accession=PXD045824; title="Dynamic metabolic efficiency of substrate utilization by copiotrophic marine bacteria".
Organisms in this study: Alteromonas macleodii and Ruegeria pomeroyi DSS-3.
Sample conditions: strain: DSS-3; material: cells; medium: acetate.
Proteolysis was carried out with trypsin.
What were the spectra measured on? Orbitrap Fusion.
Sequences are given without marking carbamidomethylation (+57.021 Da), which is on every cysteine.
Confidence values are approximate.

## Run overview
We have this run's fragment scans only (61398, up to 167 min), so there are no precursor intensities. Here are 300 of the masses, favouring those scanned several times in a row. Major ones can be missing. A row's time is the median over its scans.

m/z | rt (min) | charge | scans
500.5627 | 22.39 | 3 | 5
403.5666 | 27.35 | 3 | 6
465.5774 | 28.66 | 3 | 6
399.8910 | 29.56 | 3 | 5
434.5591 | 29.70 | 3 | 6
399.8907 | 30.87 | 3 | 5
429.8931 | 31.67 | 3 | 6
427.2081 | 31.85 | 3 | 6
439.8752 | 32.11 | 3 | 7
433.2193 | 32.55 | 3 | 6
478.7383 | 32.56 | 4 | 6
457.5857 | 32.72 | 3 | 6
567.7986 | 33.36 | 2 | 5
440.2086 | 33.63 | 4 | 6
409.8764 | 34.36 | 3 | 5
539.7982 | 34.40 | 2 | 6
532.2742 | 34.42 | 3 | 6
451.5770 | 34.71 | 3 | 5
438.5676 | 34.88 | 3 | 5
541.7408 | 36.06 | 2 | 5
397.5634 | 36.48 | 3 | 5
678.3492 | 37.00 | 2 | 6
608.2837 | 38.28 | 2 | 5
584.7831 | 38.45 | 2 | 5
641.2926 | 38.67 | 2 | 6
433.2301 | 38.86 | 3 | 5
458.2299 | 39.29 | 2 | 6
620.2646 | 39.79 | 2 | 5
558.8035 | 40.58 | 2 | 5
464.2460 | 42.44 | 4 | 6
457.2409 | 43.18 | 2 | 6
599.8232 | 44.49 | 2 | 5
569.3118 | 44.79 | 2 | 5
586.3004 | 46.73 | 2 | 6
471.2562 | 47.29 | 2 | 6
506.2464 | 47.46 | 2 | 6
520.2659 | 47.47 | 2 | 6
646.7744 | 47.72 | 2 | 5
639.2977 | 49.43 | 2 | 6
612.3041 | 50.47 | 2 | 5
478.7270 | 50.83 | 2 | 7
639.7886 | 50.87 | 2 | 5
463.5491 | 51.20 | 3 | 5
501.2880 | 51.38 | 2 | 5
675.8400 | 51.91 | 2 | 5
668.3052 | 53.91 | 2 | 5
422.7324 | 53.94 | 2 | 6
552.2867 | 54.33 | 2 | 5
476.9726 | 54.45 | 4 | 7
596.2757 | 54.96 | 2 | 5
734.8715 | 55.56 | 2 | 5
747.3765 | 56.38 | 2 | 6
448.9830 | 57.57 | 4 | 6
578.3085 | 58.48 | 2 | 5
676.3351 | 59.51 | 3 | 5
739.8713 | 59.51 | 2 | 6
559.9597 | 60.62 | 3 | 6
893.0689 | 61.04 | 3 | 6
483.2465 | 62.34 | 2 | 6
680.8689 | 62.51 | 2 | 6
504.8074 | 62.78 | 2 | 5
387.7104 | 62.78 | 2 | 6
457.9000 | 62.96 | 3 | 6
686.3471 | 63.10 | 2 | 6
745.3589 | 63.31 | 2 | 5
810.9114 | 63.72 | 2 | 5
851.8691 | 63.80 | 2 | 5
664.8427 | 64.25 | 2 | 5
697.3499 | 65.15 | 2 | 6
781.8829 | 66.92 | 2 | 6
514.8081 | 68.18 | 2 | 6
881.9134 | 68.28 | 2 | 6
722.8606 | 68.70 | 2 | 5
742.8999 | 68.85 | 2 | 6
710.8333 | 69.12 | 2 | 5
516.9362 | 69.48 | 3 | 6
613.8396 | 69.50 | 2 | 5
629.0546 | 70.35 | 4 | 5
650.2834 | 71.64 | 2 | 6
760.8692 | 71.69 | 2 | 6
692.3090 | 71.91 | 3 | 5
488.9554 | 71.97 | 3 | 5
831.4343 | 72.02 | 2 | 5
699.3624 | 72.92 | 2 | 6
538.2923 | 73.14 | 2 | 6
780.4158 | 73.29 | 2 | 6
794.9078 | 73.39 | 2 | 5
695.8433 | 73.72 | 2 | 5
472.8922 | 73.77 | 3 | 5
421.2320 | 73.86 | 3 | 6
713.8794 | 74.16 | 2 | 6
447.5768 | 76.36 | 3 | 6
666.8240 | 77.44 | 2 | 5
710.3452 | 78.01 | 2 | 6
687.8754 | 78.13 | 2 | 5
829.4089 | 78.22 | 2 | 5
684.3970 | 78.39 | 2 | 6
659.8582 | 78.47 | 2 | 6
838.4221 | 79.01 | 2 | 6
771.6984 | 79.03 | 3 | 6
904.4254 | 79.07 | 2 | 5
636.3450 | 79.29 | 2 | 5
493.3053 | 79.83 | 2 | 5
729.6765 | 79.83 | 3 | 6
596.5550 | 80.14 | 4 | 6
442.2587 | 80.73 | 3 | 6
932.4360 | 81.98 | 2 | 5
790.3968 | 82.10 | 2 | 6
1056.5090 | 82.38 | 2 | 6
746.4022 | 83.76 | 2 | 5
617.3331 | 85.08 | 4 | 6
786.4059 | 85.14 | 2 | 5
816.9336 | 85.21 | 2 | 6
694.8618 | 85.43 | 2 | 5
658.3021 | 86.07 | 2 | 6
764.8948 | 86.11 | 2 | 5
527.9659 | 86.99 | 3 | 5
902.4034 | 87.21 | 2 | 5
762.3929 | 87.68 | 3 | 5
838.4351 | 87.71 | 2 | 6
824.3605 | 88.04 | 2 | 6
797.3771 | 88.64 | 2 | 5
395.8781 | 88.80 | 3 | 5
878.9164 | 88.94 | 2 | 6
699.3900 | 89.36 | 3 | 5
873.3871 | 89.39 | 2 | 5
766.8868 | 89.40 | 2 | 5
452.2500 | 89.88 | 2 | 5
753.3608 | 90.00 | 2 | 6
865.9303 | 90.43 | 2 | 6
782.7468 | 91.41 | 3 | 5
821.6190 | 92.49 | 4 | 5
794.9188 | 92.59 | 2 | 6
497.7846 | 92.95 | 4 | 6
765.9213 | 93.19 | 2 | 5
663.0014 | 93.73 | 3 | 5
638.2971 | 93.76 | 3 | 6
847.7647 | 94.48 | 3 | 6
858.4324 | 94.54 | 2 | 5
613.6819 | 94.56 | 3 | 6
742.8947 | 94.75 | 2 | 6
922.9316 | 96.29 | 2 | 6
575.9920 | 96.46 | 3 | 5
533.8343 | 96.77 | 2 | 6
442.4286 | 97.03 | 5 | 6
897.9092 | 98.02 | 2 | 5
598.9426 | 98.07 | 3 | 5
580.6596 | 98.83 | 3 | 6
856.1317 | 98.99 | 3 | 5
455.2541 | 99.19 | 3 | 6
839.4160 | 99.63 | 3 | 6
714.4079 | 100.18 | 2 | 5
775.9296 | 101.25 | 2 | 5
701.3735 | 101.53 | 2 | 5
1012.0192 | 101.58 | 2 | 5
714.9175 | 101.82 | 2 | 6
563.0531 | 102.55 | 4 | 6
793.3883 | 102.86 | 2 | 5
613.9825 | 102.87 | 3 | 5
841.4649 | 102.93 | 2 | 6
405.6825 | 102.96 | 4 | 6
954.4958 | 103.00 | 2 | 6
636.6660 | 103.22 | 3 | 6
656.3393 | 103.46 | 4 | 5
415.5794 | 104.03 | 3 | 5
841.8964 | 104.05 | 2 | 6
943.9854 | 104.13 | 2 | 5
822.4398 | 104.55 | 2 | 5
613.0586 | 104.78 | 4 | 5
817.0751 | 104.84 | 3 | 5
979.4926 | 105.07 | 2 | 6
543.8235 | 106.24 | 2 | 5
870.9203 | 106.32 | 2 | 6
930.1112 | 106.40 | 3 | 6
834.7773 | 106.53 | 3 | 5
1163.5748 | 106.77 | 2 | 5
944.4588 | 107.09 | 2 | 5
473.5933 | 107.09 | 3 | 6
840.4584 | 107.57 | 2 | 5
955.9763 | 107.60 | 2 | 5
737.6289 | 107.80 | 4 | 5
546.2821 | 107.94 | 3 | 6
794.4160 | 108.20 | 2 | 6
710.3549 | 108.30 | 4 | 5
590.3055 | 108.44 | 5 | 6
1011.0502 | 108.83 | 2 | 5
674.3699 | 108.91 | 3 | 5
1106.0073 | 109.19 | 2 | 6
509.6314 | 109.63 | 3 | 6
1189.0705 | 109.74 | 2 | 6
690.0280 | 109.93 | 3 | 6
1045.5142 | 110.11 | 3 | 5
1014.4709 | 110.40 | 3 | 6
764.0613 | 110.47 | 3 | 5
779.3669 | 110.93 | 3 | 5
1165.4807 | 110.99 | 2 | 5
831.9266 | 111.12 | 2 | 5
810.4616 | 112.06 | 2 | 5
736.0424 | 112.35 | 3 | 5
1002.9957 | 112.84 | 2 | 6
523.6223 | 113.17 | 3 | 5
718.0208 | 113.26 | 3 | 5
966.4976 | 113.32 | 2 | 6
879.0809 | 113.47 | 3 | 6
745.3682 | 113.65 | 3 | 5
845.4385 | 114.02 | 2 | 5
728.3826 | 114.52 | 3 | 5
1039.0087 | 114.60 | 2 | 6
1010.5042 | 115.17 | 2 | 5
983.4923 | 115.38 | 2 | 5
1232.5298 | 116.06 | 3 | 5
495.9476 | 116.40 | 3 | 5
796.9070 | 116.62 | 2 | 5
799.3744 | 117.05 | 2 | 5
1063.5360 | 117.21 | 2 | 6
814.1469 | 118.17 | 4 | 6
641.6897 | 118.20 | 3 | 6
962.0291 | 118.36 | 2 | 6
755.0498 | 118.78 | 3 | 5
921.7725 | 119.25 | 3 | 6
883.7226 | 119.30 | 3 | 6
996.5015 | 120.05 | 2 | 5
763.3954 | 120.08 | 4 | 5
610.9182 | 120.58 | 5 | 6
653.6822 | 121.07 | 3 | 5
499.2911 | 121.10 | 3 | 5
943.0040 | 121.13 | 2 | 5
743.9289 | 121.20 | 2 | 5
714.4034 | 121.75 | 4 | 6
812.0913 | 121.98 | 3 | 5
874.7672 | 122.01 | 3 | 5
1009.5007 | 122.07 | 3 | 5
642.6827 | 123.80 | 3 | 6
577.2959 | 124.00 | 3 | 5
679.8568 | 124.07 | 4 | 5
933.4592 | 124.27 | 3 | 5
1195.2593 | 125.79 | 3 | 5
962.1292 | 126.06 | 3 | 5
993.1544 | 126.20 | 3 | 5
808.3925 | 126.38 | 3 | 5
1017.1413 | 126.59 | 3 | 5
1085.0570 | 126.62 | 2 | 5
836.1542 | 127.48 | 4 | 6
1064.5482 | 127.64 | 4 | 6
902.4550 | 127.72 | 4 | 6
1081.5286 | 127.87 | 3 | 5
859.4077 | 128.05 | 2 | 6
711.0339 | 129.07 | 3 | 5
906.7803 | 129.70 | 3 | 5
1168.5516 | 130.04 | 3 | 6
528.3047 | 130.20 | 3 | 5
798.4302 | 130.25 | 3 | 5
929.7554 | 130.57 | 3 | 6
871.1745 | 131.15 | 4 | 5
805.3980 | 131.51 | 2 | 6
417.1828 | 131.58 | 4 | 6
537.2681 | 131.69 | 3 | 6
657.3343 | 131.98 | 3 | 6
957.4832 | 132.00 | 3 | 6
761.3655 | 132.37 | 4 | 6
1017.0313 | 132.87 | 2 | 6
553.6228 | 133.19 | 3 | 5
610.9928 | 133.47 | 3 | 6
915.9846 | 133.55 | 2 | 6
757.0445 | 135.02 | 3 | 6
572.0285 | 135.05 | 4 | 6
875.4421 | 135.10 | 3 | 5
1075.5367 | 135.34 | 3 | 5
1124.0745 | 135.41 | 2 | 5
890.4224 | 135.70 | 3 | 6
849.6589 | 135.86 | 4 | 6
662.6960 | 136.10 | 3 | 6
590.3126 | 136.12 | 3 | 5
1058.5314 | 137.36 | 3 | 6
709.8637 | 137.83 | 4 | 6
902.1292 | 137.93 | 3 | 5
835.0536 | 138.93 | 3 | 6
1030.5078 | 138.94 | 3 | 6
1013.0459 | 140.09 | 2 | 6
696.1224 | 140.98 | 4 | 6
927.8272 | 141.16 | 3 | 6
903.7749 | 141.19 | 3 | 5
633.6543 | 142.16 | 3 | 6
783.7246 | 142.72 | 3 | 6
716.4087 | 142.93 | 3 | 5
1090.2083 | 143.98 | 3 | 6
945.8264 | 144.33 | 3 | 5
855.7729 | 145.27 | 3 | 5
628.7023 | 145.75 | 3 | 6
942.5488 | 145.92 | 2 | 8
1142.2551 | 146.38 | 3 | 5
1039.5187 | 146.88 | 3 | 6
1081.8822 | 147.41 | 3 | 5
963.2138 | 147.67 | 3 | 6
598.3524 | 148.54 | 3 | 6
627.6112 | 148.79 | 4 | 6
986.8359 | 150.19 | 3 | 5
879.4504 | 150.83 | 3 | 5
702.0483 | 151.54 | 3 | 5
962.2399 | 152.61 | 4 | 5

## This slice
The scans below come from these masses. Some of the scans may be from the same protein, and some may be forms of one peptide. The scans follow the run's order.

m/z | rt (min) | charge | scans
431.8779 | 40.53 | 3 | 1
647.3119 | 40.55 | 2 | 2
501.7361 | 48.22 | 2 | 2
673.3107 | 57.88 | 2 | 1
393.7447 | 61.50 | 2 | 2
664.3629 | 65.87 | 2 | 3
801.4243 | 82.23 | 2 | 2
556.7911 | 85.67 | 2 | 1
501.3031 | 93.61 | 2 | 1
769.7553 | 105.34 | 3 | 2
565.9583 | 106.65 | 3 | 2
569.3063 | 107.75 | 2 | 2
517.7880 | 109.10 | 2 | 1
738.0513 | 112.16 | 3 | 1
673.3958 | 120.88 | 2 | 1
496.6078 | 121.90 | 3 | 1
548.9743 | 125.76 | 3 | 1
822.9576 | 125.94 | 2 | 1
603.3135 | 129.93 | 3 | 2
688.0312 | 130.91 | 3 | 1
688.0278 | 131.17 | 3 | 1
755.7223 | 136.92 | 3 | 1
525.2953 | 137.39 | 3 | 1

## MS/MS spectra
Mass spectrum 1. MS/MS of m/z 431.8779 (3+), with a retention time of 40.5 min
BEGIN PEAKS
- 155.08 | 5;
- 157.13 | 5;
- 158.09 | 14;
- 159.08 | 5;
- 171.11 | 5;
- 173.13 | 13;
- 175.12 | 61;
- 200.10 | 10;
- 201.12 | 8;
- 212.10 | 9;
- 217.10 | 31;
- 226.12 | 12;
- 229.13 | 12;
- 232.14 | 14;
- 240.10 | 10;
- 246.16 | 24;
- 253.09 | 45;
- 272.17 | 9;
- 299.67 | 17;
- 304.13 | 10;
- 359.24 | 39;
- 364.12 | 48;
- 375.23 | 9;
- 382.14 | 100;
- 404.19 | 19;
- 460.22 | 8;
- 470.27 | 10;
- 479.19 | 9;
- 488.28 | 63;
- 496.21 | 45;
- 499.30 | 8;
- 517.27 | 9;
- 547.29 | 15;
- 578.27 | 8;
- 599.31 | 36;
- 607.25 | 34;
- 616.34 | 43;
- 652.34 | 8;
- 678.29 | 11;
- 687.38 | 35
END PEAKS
Call: HDEPQAQELAR (99%)
Annotated peaks:
382.14  b3
488.28  y4
175.12  y1
364.12  b3-H2O
253.09  b2
616.34  y5
359.24  y3
599.31  y5-NH3
687.38  y6
607.25  b5
246.16  y2
299.67  y5-H2O^2
158.09  y1-NH3
229.13  y2-NH3
226.12  internal PQ
678.29  b6
240.10  b4^2
304.13  b5^2
470.27  y4-H2O
200.10  internal QA
479.19  b4

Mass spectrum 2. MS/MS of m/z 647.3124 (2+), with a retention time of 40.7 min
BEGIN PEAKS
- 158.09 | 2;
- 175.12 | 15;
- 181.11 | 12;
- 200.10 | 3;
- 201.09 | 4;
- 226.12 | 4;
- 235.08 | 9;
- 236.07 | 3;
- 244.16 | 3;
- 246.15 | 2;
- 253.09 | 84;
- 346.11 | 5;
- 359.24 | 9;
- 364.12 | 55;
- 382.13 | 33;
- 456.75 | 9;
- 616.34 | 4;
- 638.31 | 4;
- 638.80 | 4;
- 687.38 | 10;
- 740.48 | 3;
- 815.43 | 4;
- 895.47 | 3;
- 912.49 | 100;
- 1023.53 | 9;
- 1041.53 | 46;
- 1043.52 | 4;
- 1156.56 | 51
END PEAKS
Same neutral mass as scan 1, at another charge and at about the same time. The peaks in common include scan 1's b2, b3, y1, y2, y3, y5 and y6.
Call: HDEPQAQELAR (99%)
Annotated peaks:
912.49  y8
253.09  b2
364.12  b3-H2O
1156.56  y10
1041.53  y9
382.13  b3
175.12  y1
687.38  y6
359.24  y3
235.08  b2-H2O
1023.53  y9-H2O
456.75  y8^2
638.80  p-NH3^2
226.12  internal PQ
616.34  y5
815.43  y7
638.31  p-H2O^2
895.47  y8-NH3
200.10  internal QA
246.15  y2
158.09  y1-NH3

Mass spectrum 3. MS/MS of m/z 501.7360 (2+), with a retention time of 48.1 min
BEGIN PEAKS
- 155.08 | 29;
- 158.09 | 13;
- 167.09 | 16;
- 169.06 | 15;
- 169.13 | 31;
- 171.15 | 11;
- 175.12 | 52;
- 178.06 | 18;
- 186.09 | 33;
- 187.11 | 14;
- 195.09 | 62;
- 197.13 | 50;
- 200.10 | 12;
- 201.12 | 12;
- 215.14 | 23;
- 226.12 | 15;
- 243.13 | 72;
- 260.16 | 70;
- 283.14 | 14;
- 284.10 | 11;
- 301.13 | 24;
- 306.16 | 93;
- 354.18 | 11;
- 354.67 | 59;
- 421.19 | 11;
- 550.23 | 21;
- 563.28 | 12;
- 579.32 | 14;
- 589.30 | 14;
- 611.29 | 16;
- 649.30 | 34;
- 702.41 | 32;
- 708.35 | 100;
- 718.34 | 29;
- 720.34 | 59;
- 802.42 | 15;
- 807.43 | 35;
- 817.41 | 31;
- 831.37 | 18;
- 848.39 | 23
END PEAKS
Call: GPQAVEDMR (99%)
Annotated peaks:
306.16  y2
720.34  y6
175.12  y1
649.30  y5
155.08  b2
848.39  y7
550.23  y4
831.37  y7-NH3
283.14  b3
158.09  y1-NH3
354.18  b4
421.19  y3

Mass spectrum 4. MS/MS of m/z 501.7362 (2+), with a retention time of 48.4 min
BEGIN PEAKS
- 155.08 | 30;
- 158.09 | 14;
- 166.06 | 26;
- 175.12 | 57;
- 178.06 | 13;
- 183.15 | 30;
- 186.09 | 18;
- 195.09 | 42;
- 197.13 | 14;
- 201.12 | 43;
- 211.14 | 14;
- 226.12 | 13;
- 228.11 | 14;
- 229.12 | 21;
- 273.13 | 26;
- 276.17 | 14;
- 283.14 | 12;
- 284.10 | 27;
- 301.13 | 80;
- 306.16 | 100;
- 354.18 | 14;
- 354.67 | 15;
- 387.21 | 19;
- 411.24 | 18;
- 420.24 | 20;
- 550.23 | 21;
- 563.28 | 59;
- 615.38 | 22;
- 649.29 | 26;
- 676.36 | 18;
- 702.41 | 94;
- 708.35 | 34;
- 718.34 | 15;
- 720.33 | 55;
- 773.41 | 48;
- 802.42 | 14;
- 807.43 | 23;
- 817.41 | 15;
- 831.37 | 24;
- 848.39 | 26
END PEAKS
Same precursor as scan 3 and at about the same time. Recurring here: scan 3's b3, b4, y1, y2, y4, y5, y6 and y7.
Call: GPQAVEDMR (99%)
Annotated peaks:
306.16  y2
175.12  y1
720.33  y6
155.08  b2
649.29  y5
848.39  y7
831.37  y7-NH3
550.23  y4
158.09  y1-NH3
354.18  b4
283.14  b3

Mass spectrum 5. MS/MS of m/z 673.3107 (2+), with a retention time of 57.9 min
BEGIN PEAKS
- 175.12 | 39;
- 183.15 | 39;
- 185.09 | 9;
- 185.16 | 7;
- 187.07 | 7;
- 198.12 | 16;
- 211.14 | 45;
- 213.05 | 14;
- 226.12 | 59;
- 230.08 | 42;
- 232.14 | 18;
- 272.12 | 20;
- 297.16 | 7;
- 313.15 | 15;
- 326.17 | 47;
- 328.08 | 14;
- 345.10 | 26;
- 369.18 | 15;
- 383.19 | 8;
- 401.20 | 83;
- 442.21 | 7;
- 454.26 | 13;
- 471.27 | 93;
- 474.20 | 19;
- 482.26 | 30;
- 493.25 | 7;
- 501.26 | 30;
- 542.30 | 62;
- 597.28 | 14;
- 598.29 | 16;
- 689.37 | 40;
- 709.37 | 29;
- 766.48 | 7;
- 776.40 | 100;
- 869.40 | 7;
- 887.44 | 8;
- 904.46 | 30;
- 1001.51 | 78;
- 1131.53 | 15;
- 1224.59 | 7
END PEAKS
Call: NDDPQSFAPAGAR (99%)
Annotated peaks:
776.40  y8
471.27  y5
1001.51  y10
542.30  y6
226.12  internal PQ
230.08  b2
689.37  y7
175.12  y1
904.46  y9
501.26  y10^2
345.10  b3
198.12  internal PQ-CO
313.15  internal PQS
213.05  b2-NH3
328.08  b3-NH3
887.44  y9-NH3
297.16  internal APAG

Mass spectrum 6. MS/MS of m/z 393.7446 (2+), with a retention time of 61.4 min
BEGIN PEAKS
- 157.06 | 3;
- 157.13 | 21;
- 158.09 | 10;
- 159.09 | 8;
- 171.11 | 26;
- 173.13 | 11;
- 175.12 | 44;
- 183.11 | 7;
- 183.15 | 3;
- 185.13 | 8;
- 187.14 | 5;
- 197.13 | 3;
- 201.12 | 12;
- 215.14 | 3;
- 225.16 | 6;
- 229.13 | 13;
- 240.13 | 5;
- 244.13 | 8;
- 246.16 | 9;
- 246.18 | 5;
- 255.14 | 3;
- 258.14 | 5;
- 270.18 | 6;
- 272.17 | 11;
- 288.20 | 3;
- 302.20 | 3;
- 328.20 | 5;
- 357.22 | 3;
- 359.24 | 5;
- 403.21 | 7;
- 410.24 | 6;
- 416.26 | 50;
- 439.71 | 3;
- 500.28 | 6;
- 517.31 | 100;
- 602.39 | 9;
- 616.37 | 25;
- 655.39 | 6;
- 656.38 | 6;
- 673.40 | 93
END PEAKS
Call: LGVTGLAR (99%)
Annotated peaks:
517.31  y5
673.40  y7
416.26  y4
175.12  y1
171.11  b2
616.37  y6
157.13  internal LA-CO
229.13  y2-NH3
201.12  internal VT
173.13  internal VT-CO
158.09  y1-NH3
246.16  y2
185.13  internal LA
183.11  internal VT-H2O
500.28  y5-NH3
655.39  y7-H2O
270.18  b3
328.20  y7-H2O^2
258.14  internal GVT
240.13  internal GVT-H2O
359.24  y3

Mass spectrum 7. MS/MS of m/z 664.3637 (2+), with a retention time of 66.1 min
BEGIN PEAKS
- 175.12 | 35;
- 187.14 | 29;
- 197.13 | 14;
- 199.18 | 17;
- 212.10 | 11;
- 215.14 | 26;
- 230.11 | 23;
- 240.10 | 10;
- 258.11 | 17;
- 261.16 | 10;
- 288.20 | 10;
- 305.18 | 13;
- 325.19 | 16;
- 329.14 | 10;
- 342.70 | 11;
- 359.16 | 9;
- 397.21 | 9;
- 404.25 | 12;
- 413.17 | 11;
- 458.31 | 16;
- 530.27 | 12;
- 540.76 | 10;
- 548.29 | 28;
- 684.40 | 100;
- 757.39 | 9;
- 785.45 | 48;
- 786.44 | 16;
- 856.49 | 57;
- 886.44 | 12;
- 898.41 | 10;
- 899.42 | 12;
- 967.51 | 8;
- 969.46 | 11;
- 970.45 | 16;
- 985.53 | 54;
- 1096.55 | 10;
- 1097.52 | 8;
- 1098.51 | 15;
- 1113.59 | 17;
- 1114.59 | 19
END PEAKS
Call: LTQEATPEAVIR (99%)
Annotated peaks:
684.40  y6
856.49  y8
985.53  y9
785.45  y7
175.12  y1
187.14  a2
548.29  y10-H2O^2
215.14  b2
230.11  internal TQ
1114.59  y10 isotope
1113.59  y10
258.11  internal QE
325.19  b3-H2O
458.31  y4
197.13  b2-H2O
342.70  y6^2
212.10  internal TQ-H2O
240.10  internal QE-H2O
1096.55  y10-NH3
329.14  internal QEA
288.20  y2
359.16  internal TQE
397.21  internal PEAV

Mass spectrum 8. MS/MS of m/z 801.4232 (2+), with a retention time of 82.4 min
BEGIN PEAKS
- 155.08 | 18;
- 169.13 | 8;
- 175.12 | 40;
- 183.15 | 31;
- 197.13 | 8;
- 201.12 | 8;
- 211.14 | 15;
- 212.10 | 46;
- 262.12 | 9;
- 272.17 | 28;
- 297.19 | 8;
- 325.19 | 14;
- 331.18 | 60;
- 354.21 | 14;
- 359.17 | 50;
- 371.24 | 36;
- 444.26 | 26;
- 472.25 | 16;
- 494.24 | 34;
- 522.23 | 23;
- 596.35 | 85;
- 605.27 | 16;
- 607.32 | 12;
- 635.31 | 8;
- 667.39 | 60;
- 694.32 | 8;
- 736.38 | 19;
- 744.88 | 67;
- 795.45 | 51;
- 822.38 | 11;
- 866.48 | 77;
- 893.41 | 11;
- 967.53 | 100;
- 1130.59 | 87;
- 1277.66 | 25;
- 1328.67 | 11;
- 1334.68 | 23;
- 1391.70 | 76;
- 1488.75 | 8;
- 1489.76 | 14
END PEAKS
Call: LPGGFYTAQAPQPVR (99%)
Annotated peaks:
967.53  y9
1130.59  y10
596.35  y5
866.48  y8
1391.70  y13
744.88  y14^2
667.39  y6
795.45  y7
359.17  internal PGGF
212.10  internal PGG
175.12  y1
371.24  y3
183.15  a2
444.26  a5
1277.66  y11
1334.68  y12
522.23  internal PGGFY
155.08  internal PG
472.25  b5
211.14  b2
1489.76  y14 isotope
354.21  y3-NH3
325.19  b4
607.32  a6
1328.67  b13
262.12  internal GGF
635.31  b6
169.13  internal PV-CO
1488.75  y14
197.13  internal PV
297.19  a4

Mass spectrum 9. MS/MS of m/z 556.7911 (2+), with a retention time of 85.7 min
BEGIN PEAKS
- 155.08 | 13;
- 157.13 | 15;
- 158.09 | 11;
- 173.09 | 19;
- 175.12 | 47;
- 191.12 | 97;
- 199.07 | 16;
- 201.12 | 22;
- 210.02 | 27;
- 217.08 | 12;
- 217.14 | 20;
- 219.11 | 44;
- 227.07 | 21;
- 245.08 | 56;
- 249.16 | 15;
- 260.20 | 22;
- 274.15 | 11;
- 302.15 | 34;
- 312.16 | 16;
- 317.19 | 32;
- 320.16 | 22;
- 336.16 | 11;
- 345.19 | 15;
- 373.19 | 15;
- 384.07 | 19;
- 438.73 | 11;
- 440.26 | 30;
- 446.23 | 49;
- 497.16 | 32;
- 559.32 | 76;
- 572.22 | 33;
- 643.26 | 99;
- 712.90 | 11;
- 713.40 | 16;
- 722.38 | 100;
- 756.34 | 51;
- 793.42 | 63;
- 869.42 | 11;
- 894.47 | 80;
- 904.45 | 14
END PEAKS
Call: AFTAYLEAAR (99%)
Annotated peaks:
722.38  y6
191.12  a2
894.47  y8
559.32  y5
793.42  y7
446.23  y4
175.12  y1
219.11  b2
302.15  b3-H2O
317.19  y3
320.16  b3
173.09  internal TA
373.19  b4-H2O
155.08  internal TA-H2O
438.73  y8-H2O^2
158.09  y1-NH3
336.16  internal TAY

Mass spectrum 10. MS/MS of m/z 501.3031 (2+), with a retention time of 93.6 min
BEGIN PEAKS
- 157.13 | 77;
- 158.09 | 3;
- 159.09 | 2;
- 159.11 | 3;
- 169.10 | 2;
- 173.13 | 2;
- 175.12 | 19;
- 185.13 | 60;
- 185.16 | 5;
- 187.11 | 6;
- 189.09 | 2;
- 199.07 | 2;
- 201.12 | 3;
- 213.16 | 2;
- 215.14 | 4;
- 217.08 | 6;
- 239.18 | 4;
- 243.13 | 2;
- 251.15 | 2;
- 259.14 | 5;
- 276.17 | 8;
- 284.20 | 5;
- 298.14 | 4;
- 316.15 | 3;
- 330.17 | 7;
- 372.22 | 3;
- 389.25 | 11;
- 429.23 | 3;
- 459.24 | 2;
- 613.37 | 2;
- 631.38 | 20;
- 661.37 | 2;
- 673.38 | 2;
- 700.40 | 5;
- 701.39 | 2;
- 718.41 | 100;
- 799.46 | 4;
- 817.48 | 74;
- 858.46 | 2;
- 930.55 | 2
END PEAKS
Call: ALVSELLTR (99%)
Annotated peaks:
718.41  y6
157.13  a2
817.48  y7
185.13  b2
631.38  y5
175.12  y1
389.25  y3
276.17  y2
330.17  internal SEL
217.08  internal SE
187.11  internal VS
185.16  internal LV-CO
259.14  y2-NH3
284.20  b3
700.40  y6-H2O
298.14  internal VSE-H2O
799.46  y7-H2O
215.14  internal LT
372.22  y3-NH3
159.11  internal VS-CO
158.09  y1-NH3
429.23  internal LVSE
316.15  internal VSE
213.16  internal LV
169.10  internal VS-H2O
189.09  internal SE-CO
199.07  internal SE-H2O
243.13  internal EL
930.55  y8

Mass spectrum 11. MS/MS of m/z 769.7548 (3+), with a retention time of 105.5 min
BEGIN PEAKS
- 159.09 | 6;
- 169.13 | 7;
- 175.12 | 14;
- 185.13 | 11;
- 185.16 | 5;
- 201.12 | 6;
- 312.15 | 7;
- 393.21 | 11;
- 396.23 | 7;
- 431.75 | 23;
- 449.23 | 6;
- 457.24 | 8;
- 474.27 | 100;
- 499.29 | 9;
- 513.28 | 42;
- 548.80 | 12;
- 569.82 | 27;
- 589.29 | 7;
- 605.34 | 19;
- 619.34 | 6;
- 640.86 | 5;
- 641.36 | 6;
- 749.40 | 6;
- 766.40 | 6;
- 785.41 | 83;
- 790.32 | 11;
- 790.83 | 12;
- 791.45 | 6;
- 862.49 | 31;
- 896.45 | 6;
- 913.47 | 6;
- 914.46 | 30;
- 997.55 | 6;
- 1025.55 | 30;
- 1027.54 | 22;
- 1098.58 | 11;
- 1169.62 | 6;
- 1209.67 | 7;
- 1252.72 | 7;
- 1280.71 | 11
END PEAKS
Call: IGPRPQAAAYLAALEPVDPTTR (99%)
Annotated peaks:
474.27  y4
785.41  y7
513.28  b10^2
862.49  b9
914.46  y8
1025.55  b10
569.82  b11^2
431.75  b9^2
1027.54  y9
605.34  b12^2
175.12  y1
393.21  y7^2
185.13  internal LA
1098.58  y10
1280.71  b13
457.24  y4-NH3
312.15  internal PVD
396.23  b8^2
1209.67  b12
1252.72  a13
589.29  y5
896.45  y8-H2O
1169.62  y11
997.55  a10
641.36  b13^2 isotope
791.45  b8
640.86  b13^2

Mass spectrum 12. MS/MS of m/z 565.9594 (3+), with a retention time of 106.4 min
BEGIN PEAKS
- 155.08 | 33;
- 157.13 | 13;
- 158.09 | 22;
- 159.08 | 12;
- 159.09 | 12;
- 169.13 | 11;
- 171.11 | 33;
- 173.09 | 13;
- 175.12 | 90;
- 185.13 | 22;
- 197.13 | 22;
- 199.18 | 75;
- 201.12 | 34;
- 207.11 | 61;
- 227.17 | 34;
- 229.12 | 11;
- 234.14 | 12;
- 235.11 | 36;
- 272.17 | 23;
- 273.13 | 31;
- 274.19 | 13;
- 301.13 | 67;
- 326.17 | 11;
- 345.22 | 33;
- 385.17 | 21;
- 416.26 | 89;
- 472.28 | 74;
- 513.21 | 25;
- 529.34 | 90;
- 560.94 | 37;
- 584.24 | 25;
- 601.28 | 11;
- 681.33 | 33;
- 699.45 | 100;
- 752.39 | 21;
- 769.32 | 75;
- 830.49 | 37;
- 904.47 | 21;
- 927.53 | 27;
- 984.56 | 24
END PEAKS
Call: HYPDAQGPMGLLAAVR (99%)
Annotated peaks:
699.45  y7
529.34  y5
175.12  y1
416.26  y4
199.18  internal LL-CO
769.32  b7
301.13  b2
830.49  y8
227.17  internal LL
171.11  internal GL
345.22  y3
155.08  internal GP
273.13  a2
927.53  y9
513.21  b4
584.24  b5
984.56  y10
158.09  y1-NH3
185.13  internal LA
385.17  b7^2
274.19  y2
157.13  internal LA-CO

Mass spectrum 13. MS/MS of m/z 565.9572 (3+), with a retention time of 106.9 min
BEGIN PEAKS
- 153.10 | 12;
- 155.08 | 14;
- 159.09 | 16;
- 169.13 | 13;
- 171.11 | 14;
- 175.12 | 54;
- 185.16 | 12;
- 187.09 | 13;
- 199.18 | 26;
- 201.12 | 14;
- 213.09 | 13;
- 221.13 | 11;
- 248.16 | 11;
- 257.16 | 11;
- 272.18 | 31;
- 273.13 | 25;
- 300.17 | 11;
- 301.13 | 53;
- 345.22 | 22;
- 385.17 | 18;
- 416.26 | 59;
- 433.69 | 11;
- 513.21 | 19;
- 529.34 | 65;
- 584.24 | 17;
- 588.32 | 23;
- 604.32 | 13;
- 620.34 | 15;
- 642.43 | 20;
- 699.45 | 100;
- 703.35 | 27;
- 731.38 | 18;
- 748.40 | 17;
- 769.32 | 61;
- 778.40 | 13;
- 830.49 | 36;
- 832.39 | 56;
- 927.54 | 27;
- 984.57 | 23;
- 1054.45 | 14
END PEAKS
Same precursor as scan 12. The peaks in common include that scan's y1, y3, y4, y5, y7, y8, y9 and y10.
Call: HYPDAQGPMGLLAAVR (99%)
Annotated peaks:
699.45  y7
529.34  y5
769.32  b7
416.26  y4
175.12  y1
301.13  b2
830.49  y8
927.54  y9
273.13  a2
984.57  y10
345.22  y3
642.43  y6
513.21  b4
385.17  b7^2
584.24  b5
1054.45  b10
155.08  internal GP
171.11  internal GL
213.09  internal PD
257.16  y2-NH3
433.69  b8^2

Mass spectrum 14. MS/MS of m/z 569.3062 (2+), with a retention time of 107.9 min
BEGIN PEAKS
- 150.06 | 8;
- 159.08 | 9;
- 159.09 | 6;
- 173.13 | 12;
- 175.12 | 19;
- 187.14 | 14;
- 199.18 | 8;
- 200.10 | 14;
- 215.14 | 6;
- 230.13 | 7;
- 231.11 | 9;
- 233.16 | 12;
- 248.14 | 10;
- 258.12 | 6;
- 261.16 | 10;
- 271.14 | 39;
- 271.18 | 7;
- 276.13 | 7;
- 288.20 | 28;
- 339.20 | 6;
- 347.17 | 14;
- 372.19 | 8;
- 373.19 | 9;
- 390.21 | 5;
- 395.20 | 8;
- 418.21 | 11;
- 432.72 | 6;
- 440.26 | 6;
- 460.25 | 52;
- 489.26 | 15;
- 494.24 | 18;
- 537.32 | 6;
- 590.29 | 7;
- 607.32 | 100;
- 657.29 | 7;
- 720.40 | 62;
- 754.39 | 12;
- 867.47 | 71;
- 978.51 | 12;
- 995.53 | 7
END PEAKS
Call: AAQFLFGDRL (99%)
Annotated peaks:
607.32  y5
867.47  y7
720.40  y6
460.25  y4
271.14  b3
288.20  y2
489.26  y8-H2O^2
347.17  internal AQF
200.10  internal AQ
978.51  y8-NH3
233.16  internal FL-CO
418.21  b4
248.14  internal QF-CO
261.16  internal FL
590.29  y5-NH3
995.53  y8
276.13  internal QF
271.18  y2-NH3
390.21  a4

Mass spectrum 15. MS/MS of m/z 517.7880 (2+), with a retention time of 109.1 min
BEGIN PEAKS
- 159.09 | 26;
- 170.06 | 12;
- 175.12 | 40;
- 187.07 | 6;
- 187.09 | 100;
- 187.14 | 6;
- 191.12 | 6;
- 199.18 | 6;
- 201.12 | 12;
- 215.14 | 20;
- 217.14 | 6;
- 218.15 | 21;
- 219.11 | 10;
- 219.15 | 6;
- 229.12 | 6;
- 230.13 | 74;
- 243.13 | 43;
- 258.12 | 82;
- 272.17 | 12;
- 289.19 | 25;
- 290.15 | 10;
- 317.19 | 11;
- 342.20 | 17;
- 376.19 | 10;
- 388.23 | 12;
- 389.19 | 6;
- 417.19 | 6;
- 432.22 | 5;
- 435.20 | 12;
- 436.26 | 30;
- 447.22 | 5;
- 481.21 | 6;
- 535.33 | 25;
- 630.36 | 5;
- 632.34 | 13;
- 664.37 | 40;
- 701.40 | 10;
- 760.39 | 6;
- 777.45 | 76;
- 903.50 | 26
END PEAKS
Call: AWLEVFAAK (99%)
Annotated peaks:
258.12  b2
777.45  y7
230.13  a2
243.13  internal LE
664.37  y6
436.26  y4
159.09  imm(W)
535.33  y5
289.19  y3
218.15  y2
215.14  internal LE-CO
342.20  internal LEV
201.12  y2-NH3
219.11  internal FA
376.19  internal EVF
290.15  internal FAA
229.12  internal EV
191.12  internal FA-CO

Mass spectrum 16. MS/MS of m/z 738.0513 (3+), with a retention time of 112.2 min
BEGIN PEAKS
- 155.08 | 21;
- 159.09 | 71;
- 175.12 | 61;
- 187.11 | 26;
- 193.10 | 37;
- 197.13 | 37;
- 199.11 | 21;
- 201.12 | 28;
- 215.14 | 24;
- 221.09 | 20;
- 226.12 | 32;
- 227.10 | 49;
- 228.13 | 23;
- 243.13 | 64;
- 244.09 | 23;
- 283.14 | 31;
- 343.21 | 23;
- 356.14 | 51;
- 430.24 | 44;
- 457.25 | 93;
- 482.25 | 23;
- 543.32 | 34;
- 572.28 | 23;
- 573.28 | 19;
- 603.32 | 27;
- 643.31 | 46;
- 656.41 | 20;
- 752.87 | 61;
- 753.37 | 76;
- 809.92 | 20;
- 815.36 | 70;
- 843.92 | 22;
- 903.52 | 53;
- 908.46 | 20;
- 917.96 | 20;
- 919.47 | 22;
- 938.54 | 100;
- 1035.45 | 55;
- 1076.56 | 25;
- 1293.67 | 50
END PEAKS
Call: QAAFYPGALPEEPGQLLSPAR (90%)
Annotated peaks:
938.54  y9
175.12  y1
356.14  internal PEE
1293.67  y12
430.24  y4
543.32  y5
226.12  internal PGA
283.14  internal PGQ
343.21  y3
919.47  b9
656.41  y6

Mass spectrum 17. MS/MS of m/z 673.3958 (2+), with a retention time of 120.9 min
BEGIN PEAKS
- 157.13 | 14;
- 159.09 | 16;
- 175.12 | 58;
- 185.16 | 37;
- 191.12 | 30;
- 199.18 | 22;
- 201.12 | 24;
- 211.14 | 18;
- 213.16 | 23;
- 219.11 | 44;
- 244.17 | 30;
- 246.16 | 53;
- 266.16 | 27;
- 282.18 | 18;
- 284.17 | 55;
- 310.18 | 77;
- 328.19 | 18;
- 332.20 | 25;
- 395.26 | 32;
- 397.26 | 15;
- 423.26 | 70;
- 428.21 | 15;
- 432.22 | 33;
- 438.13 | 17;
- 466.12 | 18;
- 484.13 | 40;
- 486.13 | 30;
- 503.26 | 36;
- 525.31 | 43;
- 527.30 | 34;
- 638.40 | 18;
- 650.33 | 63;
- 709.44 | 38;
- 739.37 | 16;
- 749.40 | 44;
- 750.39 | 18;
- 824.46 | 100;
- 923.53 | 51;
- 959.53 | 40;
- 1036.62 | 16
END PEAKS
Call: [Gln->pyro-Glu]-QVVLVDALGAIHK (99%)
Annotated peaks:
824.46  y8
310.18  b3
423.26  b4
284.17  y2
923.53  y9
525.31  y5
709.44  y7
395.26  a4
266.16  y2-H2O
638.40  y6
282.18  a3
328.19  internal LVD
1036.62  y10
397.26  y3

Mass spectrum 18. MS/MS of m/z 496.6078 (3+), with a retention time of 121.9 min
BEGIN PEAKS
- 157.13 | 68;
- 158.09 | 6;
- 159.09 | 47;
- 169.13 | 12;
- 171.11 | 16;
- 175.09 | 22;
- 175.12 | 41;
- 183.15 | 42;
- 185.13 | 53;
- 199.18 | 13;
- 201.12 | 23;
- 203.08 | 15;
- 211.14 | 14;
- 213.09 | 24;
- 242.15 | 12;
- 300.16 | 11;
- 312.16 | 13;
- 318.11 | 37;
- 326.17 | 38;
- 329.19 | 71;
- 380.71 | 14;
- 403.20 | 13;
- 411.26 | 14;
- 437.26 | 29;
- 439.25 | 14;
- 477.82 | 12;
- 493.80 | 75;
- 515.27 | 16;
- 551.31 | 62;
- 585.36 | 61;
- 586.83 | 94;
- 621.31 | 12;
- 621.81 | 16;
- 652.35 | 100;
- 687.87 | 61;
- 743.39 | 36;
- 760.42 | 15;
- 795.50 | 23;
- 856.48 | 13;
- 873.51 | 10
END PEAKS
Call: LAMADILGAFRPGR (99%)
Annotated peaks:
652.35  y12^2
586.83  y11^2
493.80  y9^2
329.19  y3
157.13  a2
551.31  y10^2
687.87  y13^2
185.13  b2
175.12  y1
318.11  internal MAD
743.39  y7-NH3
437.26  y8^2
175.09  internal AM-CO
171.11  internal LG
760.42  y7
203.08  internal AM
380.71  y7^2
312.16  y3-NH3
856.48  y8-NH3
242.15  internal LGA
300.16  internal ADI
873.51  y8
158.09  y1-NH3

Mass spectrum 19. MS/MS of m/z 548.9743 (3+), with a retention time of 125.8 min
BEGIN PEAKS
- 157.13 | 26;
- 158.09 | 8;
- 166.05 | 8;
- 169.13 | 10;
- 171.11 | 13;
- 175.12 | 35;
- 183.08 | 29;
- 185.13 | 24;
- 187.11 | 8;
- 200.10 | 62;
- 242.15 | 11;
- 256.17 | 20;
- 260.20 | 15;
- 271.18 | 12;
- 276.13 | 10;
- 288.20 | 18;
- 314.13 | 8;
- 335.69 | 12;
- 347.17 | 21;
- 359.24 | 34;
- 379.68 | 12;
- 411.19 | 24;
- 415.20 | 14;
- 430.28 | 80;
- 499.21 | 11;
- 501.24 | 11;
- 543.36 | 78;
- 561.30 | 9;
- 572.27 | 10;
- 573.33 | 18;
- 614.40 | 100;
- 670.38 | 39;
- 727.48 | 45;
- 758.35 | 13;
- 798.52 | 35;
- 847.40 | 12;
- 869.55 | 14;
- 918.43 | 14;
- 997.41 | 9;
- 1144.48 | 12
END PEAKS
Call: AQFAGAETAALALAALR (99%)
Annotated peaks:
614.40  y6
430.28  y4
543.36  y5
200.10  b2
727.48  y7
798.52  y8
175.12  y1
359.24  y3
183.08  b2-NH3
157.13  internal AL-CO
185.13  internal AL
347.17  b3
256.17  internal AAL
288.20  y2
918.43  b10
869.55  y9
758.35  b8-H2O
271.18  y2-NH3
847.40  b9
276.13  internal QF
158.09  y1-NH3

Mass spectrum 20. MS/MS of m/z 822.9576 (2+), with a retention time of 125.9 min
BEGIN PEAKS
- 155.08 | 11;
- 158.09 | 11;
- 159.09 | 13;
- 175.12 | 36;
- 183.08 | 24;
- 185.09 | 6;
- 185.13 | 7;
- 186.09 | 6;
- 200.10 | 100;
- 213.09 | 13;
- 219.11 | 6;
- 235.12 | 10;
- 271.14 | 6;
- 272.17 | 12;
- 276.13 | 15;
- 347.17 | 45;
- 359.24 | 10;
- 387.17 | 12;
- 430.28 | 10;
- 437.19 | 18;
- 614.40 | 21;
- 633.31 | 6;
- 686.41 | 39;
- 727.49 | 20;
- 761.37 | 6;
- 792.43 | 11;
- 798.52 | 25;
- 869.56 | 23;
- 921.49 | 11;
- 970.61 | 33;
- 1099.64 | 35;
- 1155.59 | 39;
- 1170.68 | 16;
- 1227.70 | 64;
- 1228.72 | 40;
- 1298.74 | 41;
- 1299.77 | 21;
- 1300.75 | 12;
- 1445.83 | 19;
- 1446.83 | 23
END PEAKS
The same neutral mass as scan 19, in a different charge state and at about the same time. The peaks in common include that scan's b3, y1, y3, y4, y6, y7, y8 and y9.
Call: AQFAGAETAALALAALR (99%)
Annotated peaks:
200.10  b2
1227.70  y13
347.17  b3
1298.74  y14
175.12  y1
1099.64  y11
970.61  y10
798.52  y8
183.08  b2-NH3
869.56  y9
1446.83  y15 isotope
614.40  y6
727.49  y7
1445.83  y15
1170.68  y12
276.13  internal QF
158.09  y1-NH3
359.24  y3
430.28  y4
185.13  internal AL
219.11  internal FA

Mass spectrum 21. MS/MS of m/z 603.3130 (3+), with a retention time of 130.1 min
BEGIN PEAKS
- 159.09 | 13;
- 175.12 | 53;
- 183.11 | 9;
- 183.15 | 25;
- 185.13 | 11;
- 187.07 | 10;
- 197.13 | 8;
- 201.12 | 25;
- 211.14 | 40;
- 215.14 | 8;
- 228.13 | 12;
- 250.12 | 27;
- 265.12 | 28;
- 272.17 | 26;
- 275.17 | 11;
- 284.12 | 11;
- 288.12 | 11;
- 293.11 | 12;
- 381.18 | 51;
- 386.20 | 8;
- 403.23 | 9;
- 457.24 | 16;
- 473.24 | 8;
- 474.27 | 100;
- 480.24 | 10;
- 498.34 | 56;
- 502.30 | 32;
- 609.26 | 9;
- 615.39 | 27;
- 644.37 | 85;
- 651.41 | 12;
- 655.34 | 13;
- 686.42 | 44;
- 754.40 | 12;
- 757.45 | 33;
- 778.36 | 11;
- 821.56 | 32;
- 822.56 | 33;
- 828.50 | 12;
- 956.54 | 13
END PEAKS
Call: EYVVSEAMAALGIPTTR (90%)
Annotated peaks:
474.27  y4
644.37  y6
175.12  y1
757.45  y7
265.12  a2
457.24  y4-NH3
293.11  b2
778.36  b7
288.12  internal SEA
473.24  b4-H2O

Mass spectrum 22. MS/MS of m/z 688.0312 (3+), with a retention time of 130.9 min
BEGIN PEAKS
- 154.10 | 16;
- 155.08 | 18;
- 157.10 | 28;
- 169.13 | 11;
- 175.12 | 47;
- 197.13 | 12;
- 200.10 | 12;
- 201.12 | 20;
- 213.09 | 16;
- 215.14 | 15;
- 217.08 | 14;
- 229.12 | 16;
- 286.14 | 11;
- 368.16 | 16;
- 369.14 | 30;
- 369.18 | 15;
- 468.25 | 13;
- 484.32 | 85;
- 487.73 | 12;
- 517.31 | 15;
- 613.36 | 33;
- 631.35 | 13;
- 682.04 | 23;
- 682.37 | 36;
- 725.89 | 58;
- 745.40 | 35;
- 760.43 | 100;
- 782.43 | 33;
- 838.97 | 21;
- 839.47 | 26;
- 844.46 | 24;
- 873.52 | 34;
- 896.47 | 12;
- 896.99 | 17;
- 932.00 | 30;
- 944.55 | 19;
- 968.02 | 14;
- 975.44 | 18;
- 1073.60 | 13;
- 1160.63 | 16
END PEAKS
Call: GVETVSDTLSEALFEPVIR (90%)
Annotated peaks:
760.43  y6
484.32  y4
175.12  y1
745.40  y13^2
873.52  y7
613.36  y5
157.10  b2
201.12  internal TV
944.55  y8
1160.63  y10
229.12  internal VE
369.18  b4-H2O
215.14  internal TL
217.08  internal DT
1073.60  y9
468.25  b5-H2O
197.13  internal PV
286.14  b3
169.13  internal PV-CO

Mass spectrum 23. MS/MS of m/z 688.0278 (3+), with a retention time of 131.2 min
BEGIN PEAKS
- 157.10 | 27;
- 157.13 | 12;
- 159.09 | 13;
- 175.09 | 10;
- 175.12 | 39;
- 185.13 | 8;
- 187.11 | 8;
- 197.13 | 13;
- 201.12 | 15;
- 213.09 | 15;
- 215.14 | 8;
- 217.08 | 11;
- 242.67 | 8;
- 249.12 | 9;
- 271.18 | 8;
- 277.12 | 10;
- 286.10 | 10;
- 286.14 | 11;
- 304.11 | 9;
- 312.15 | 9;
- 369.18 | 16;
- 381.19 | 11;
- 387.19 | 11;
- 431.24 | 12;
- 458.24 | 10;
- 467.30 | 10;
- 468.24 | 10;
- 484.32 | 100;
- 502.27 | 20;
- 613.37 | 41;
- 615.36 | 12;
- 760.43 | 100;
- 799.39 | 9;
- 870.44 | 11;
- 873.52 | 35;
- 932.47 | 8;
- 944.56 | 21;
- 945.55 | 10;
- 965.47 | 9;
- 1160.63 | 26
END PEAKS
The same precursor as scan 22 and at about the same time. Shared peaks include that scan's b3, y1, y4, y5, y6, y7, y8 and y10.
Call: GVETVSDTLSEALFEPVIR (99%)
Annotated peaks:
484.32  y4
760.43  y6
613.37  y5
175.12  y1
873.52  y7
157.10  b2
1160.63  y10
944.56  y8
369.18  b4-H2O
201.12  internal TV
197.13  internal PV
157.13  internal AL-CO
286.14  b3
217.08  internal DT
387.19  b4
286.10  internal SDT-H2O
277.12  internal FE
467.30  y4-NH3
468.24  b5-H2O
304.11  internal SDT
249.12  internal FE-CO
187.11  internal VS
242.67  y4^2
215.14  internal TL
185.13  internal AL
271.18  y2-NH3

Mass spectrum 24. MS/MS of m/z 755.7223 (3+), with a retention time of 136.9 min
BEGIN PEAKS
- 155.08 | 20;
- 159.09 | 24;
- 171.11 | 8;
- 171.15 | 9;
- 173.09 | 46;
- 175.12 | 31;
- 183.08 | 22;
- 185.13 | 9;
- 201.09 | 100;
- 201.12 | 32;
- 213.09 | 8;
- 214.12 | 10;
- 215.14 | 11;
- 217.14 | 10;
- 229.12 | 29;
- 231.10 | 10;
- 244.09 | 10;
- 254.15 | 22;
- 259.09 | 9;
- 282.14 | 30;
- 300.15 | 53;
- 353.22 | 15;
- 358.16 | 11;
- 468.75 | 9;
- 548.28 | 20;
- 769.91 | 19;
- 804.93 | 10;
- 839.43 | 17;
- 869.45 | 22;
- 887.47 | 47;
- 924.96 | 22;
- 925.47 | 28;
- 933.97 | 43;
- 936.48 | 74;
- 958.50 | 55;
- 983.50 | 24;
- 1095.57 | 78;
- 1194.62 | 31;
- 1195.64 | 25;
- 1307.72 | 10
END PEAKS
Call: EAVVEEATEIVHAMPELLER (99%)
Annotated peaks:
201.09  b2
1095.57  y9
958.50  y8
300.15  b3
887.47  y7
173.09  a2
933.97  y16^2
201.12  internal VE-CO
1194.62  y10
175.12  y1
282.14  b3-H2O
229.12  internal VE
925.47  y16-NH3^2
983.50  y17^2
183.08  b2-H2O
869.45  y15^2
924.96  b17^2
548.28  y9^2
358.16  internal VEE
1307.72  y11
804.93  y14^2
231.10  internal TE
259.09  internal EE
213.09  internal TE-H2O
171.11  internal AV

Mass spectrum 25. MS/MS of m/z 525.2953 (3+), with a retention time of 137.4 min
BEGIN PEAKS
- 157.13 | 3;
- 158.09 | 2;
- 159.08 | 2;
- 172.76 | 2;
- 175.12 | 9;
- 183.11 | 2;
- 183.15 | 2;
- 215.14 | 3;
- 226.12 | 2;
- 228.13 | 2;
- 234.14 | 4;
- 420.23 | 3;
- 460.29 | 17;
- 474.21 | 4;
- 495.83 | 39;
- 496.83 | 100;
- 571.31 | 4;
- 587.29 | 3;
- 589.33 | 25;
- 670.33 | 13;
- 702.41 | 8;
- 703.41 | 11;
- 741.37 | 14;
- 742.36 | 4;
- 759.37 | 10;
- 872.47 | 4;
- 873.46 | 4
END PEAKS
Call: [Gln->pyro-Glu]-QHPQLTAIIEALTR (99%)
Annotated peaks:
589.33  y5
460.29  y4
741.37  b7-H2O
670.33  b6-H2O
759.37  b7
175.12  y1
702.41  y6
474.21  b4
873.46  b8 isotope
742.36  b7-NH3
872.47  b8
571.31  y5-H2O
587.29  b5
158.09  y1-NH3

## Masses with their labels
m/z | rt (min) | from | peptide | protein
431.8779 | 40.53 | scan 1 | HDEPQAQELAR | YcjX family protein (Q5LNR1)
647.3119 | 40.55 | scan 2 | HDEPQAQELAR | YcjX family protein (Q5LNR1)
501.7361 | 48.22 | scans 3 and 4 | GPQAVEDMR | YcjX family protein (Q5LNR1)
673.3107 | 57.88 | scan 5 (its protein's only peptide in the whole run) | NDDPQSFAPAGAR | glcF (rests on one peptide)
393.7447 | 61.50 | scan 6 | LGVTGLAR | YcjX family protein (Q5LNR1)
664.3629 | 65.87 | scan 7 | LTQEATPEAVIR | ydiU
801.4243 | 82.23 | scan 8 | LPGGFYTAQAPQPVR | ydiU
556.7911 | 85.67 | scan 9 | AFTAYLEAAR | YcjX family protein (Q5LNR1)
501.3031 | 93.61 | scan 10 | ALVSELLTR | ydiU
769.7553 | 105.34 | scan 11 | IGPRPQAAAYLAALEPVDPTTR | YcjX family protein (Q5LNR1)
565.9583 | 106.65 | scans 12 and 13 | HYPDAQGPMGLLAAVR | ydiU
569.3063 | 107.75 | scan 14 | AAQFLFGDRL | YcjX family protein (Q5LNR1)
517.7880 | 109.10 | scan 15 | AWLEVFAAK | ydiU
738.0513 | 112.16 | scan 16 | QAAFYPGALPEEPGQLLSPAR | YcjX family protein (Q5LNR1)
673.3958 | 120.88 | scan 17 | [Gln->pyro-Glu]-QVVLVDALGAIHK | YcjX family protein (Q5LNR1)
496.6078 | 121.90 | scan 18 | LAMADILGAFRPGR | YcjX family protein (Q5LNR1)
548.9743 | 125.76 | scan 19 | AQFAGAETAALALAALR | YcjX family protein (Q5LNR1)
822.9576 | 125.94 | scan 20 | AQFAGAETAALALAALR | YcjX family protein (Q5LNR1)
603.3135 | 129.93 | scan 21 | EYVVSEAMAALGIPTTR | ydiU
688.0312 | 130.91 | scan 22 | GVETVSDTLSEALFEPVIR | YcjX family protein (Q5LNR1)
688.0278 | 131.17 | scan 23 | GVETVSDTLSEALFEPVIR | YcjX family protein (Q5LNR1)
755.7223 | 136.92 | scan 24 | EAVVEEATEIVHAMPELLER | ydiU
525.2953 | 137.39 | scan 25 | [Gln->pyro-Glu]-QHPQLTAIIEALTR | YcjX family protein (Q5LNR1)

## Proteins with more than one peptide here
- Scans 1, 2, 3, 4, 6, 9, 11, 14, 16, 17, 18, 19, 20, 22, 23 and 25: 12 peptides of YcjX family protein (SPO3142, Q5LNR1). These scans cover residues 13-39, 166-208, 278-313, 343-356, 362-378, 405-425 and 462-471 of its 471 residues.
- Scans 7, 8, 10, 12, 13, 15, 21 and 24: 7 peptides of Protein nucleotidyltransferase YdiU (ydiU, Q5LQK9). These scans cover residues 14-28, 132-148, 206-221, 307-335, 347-355 and 396-407 of its 472 residues.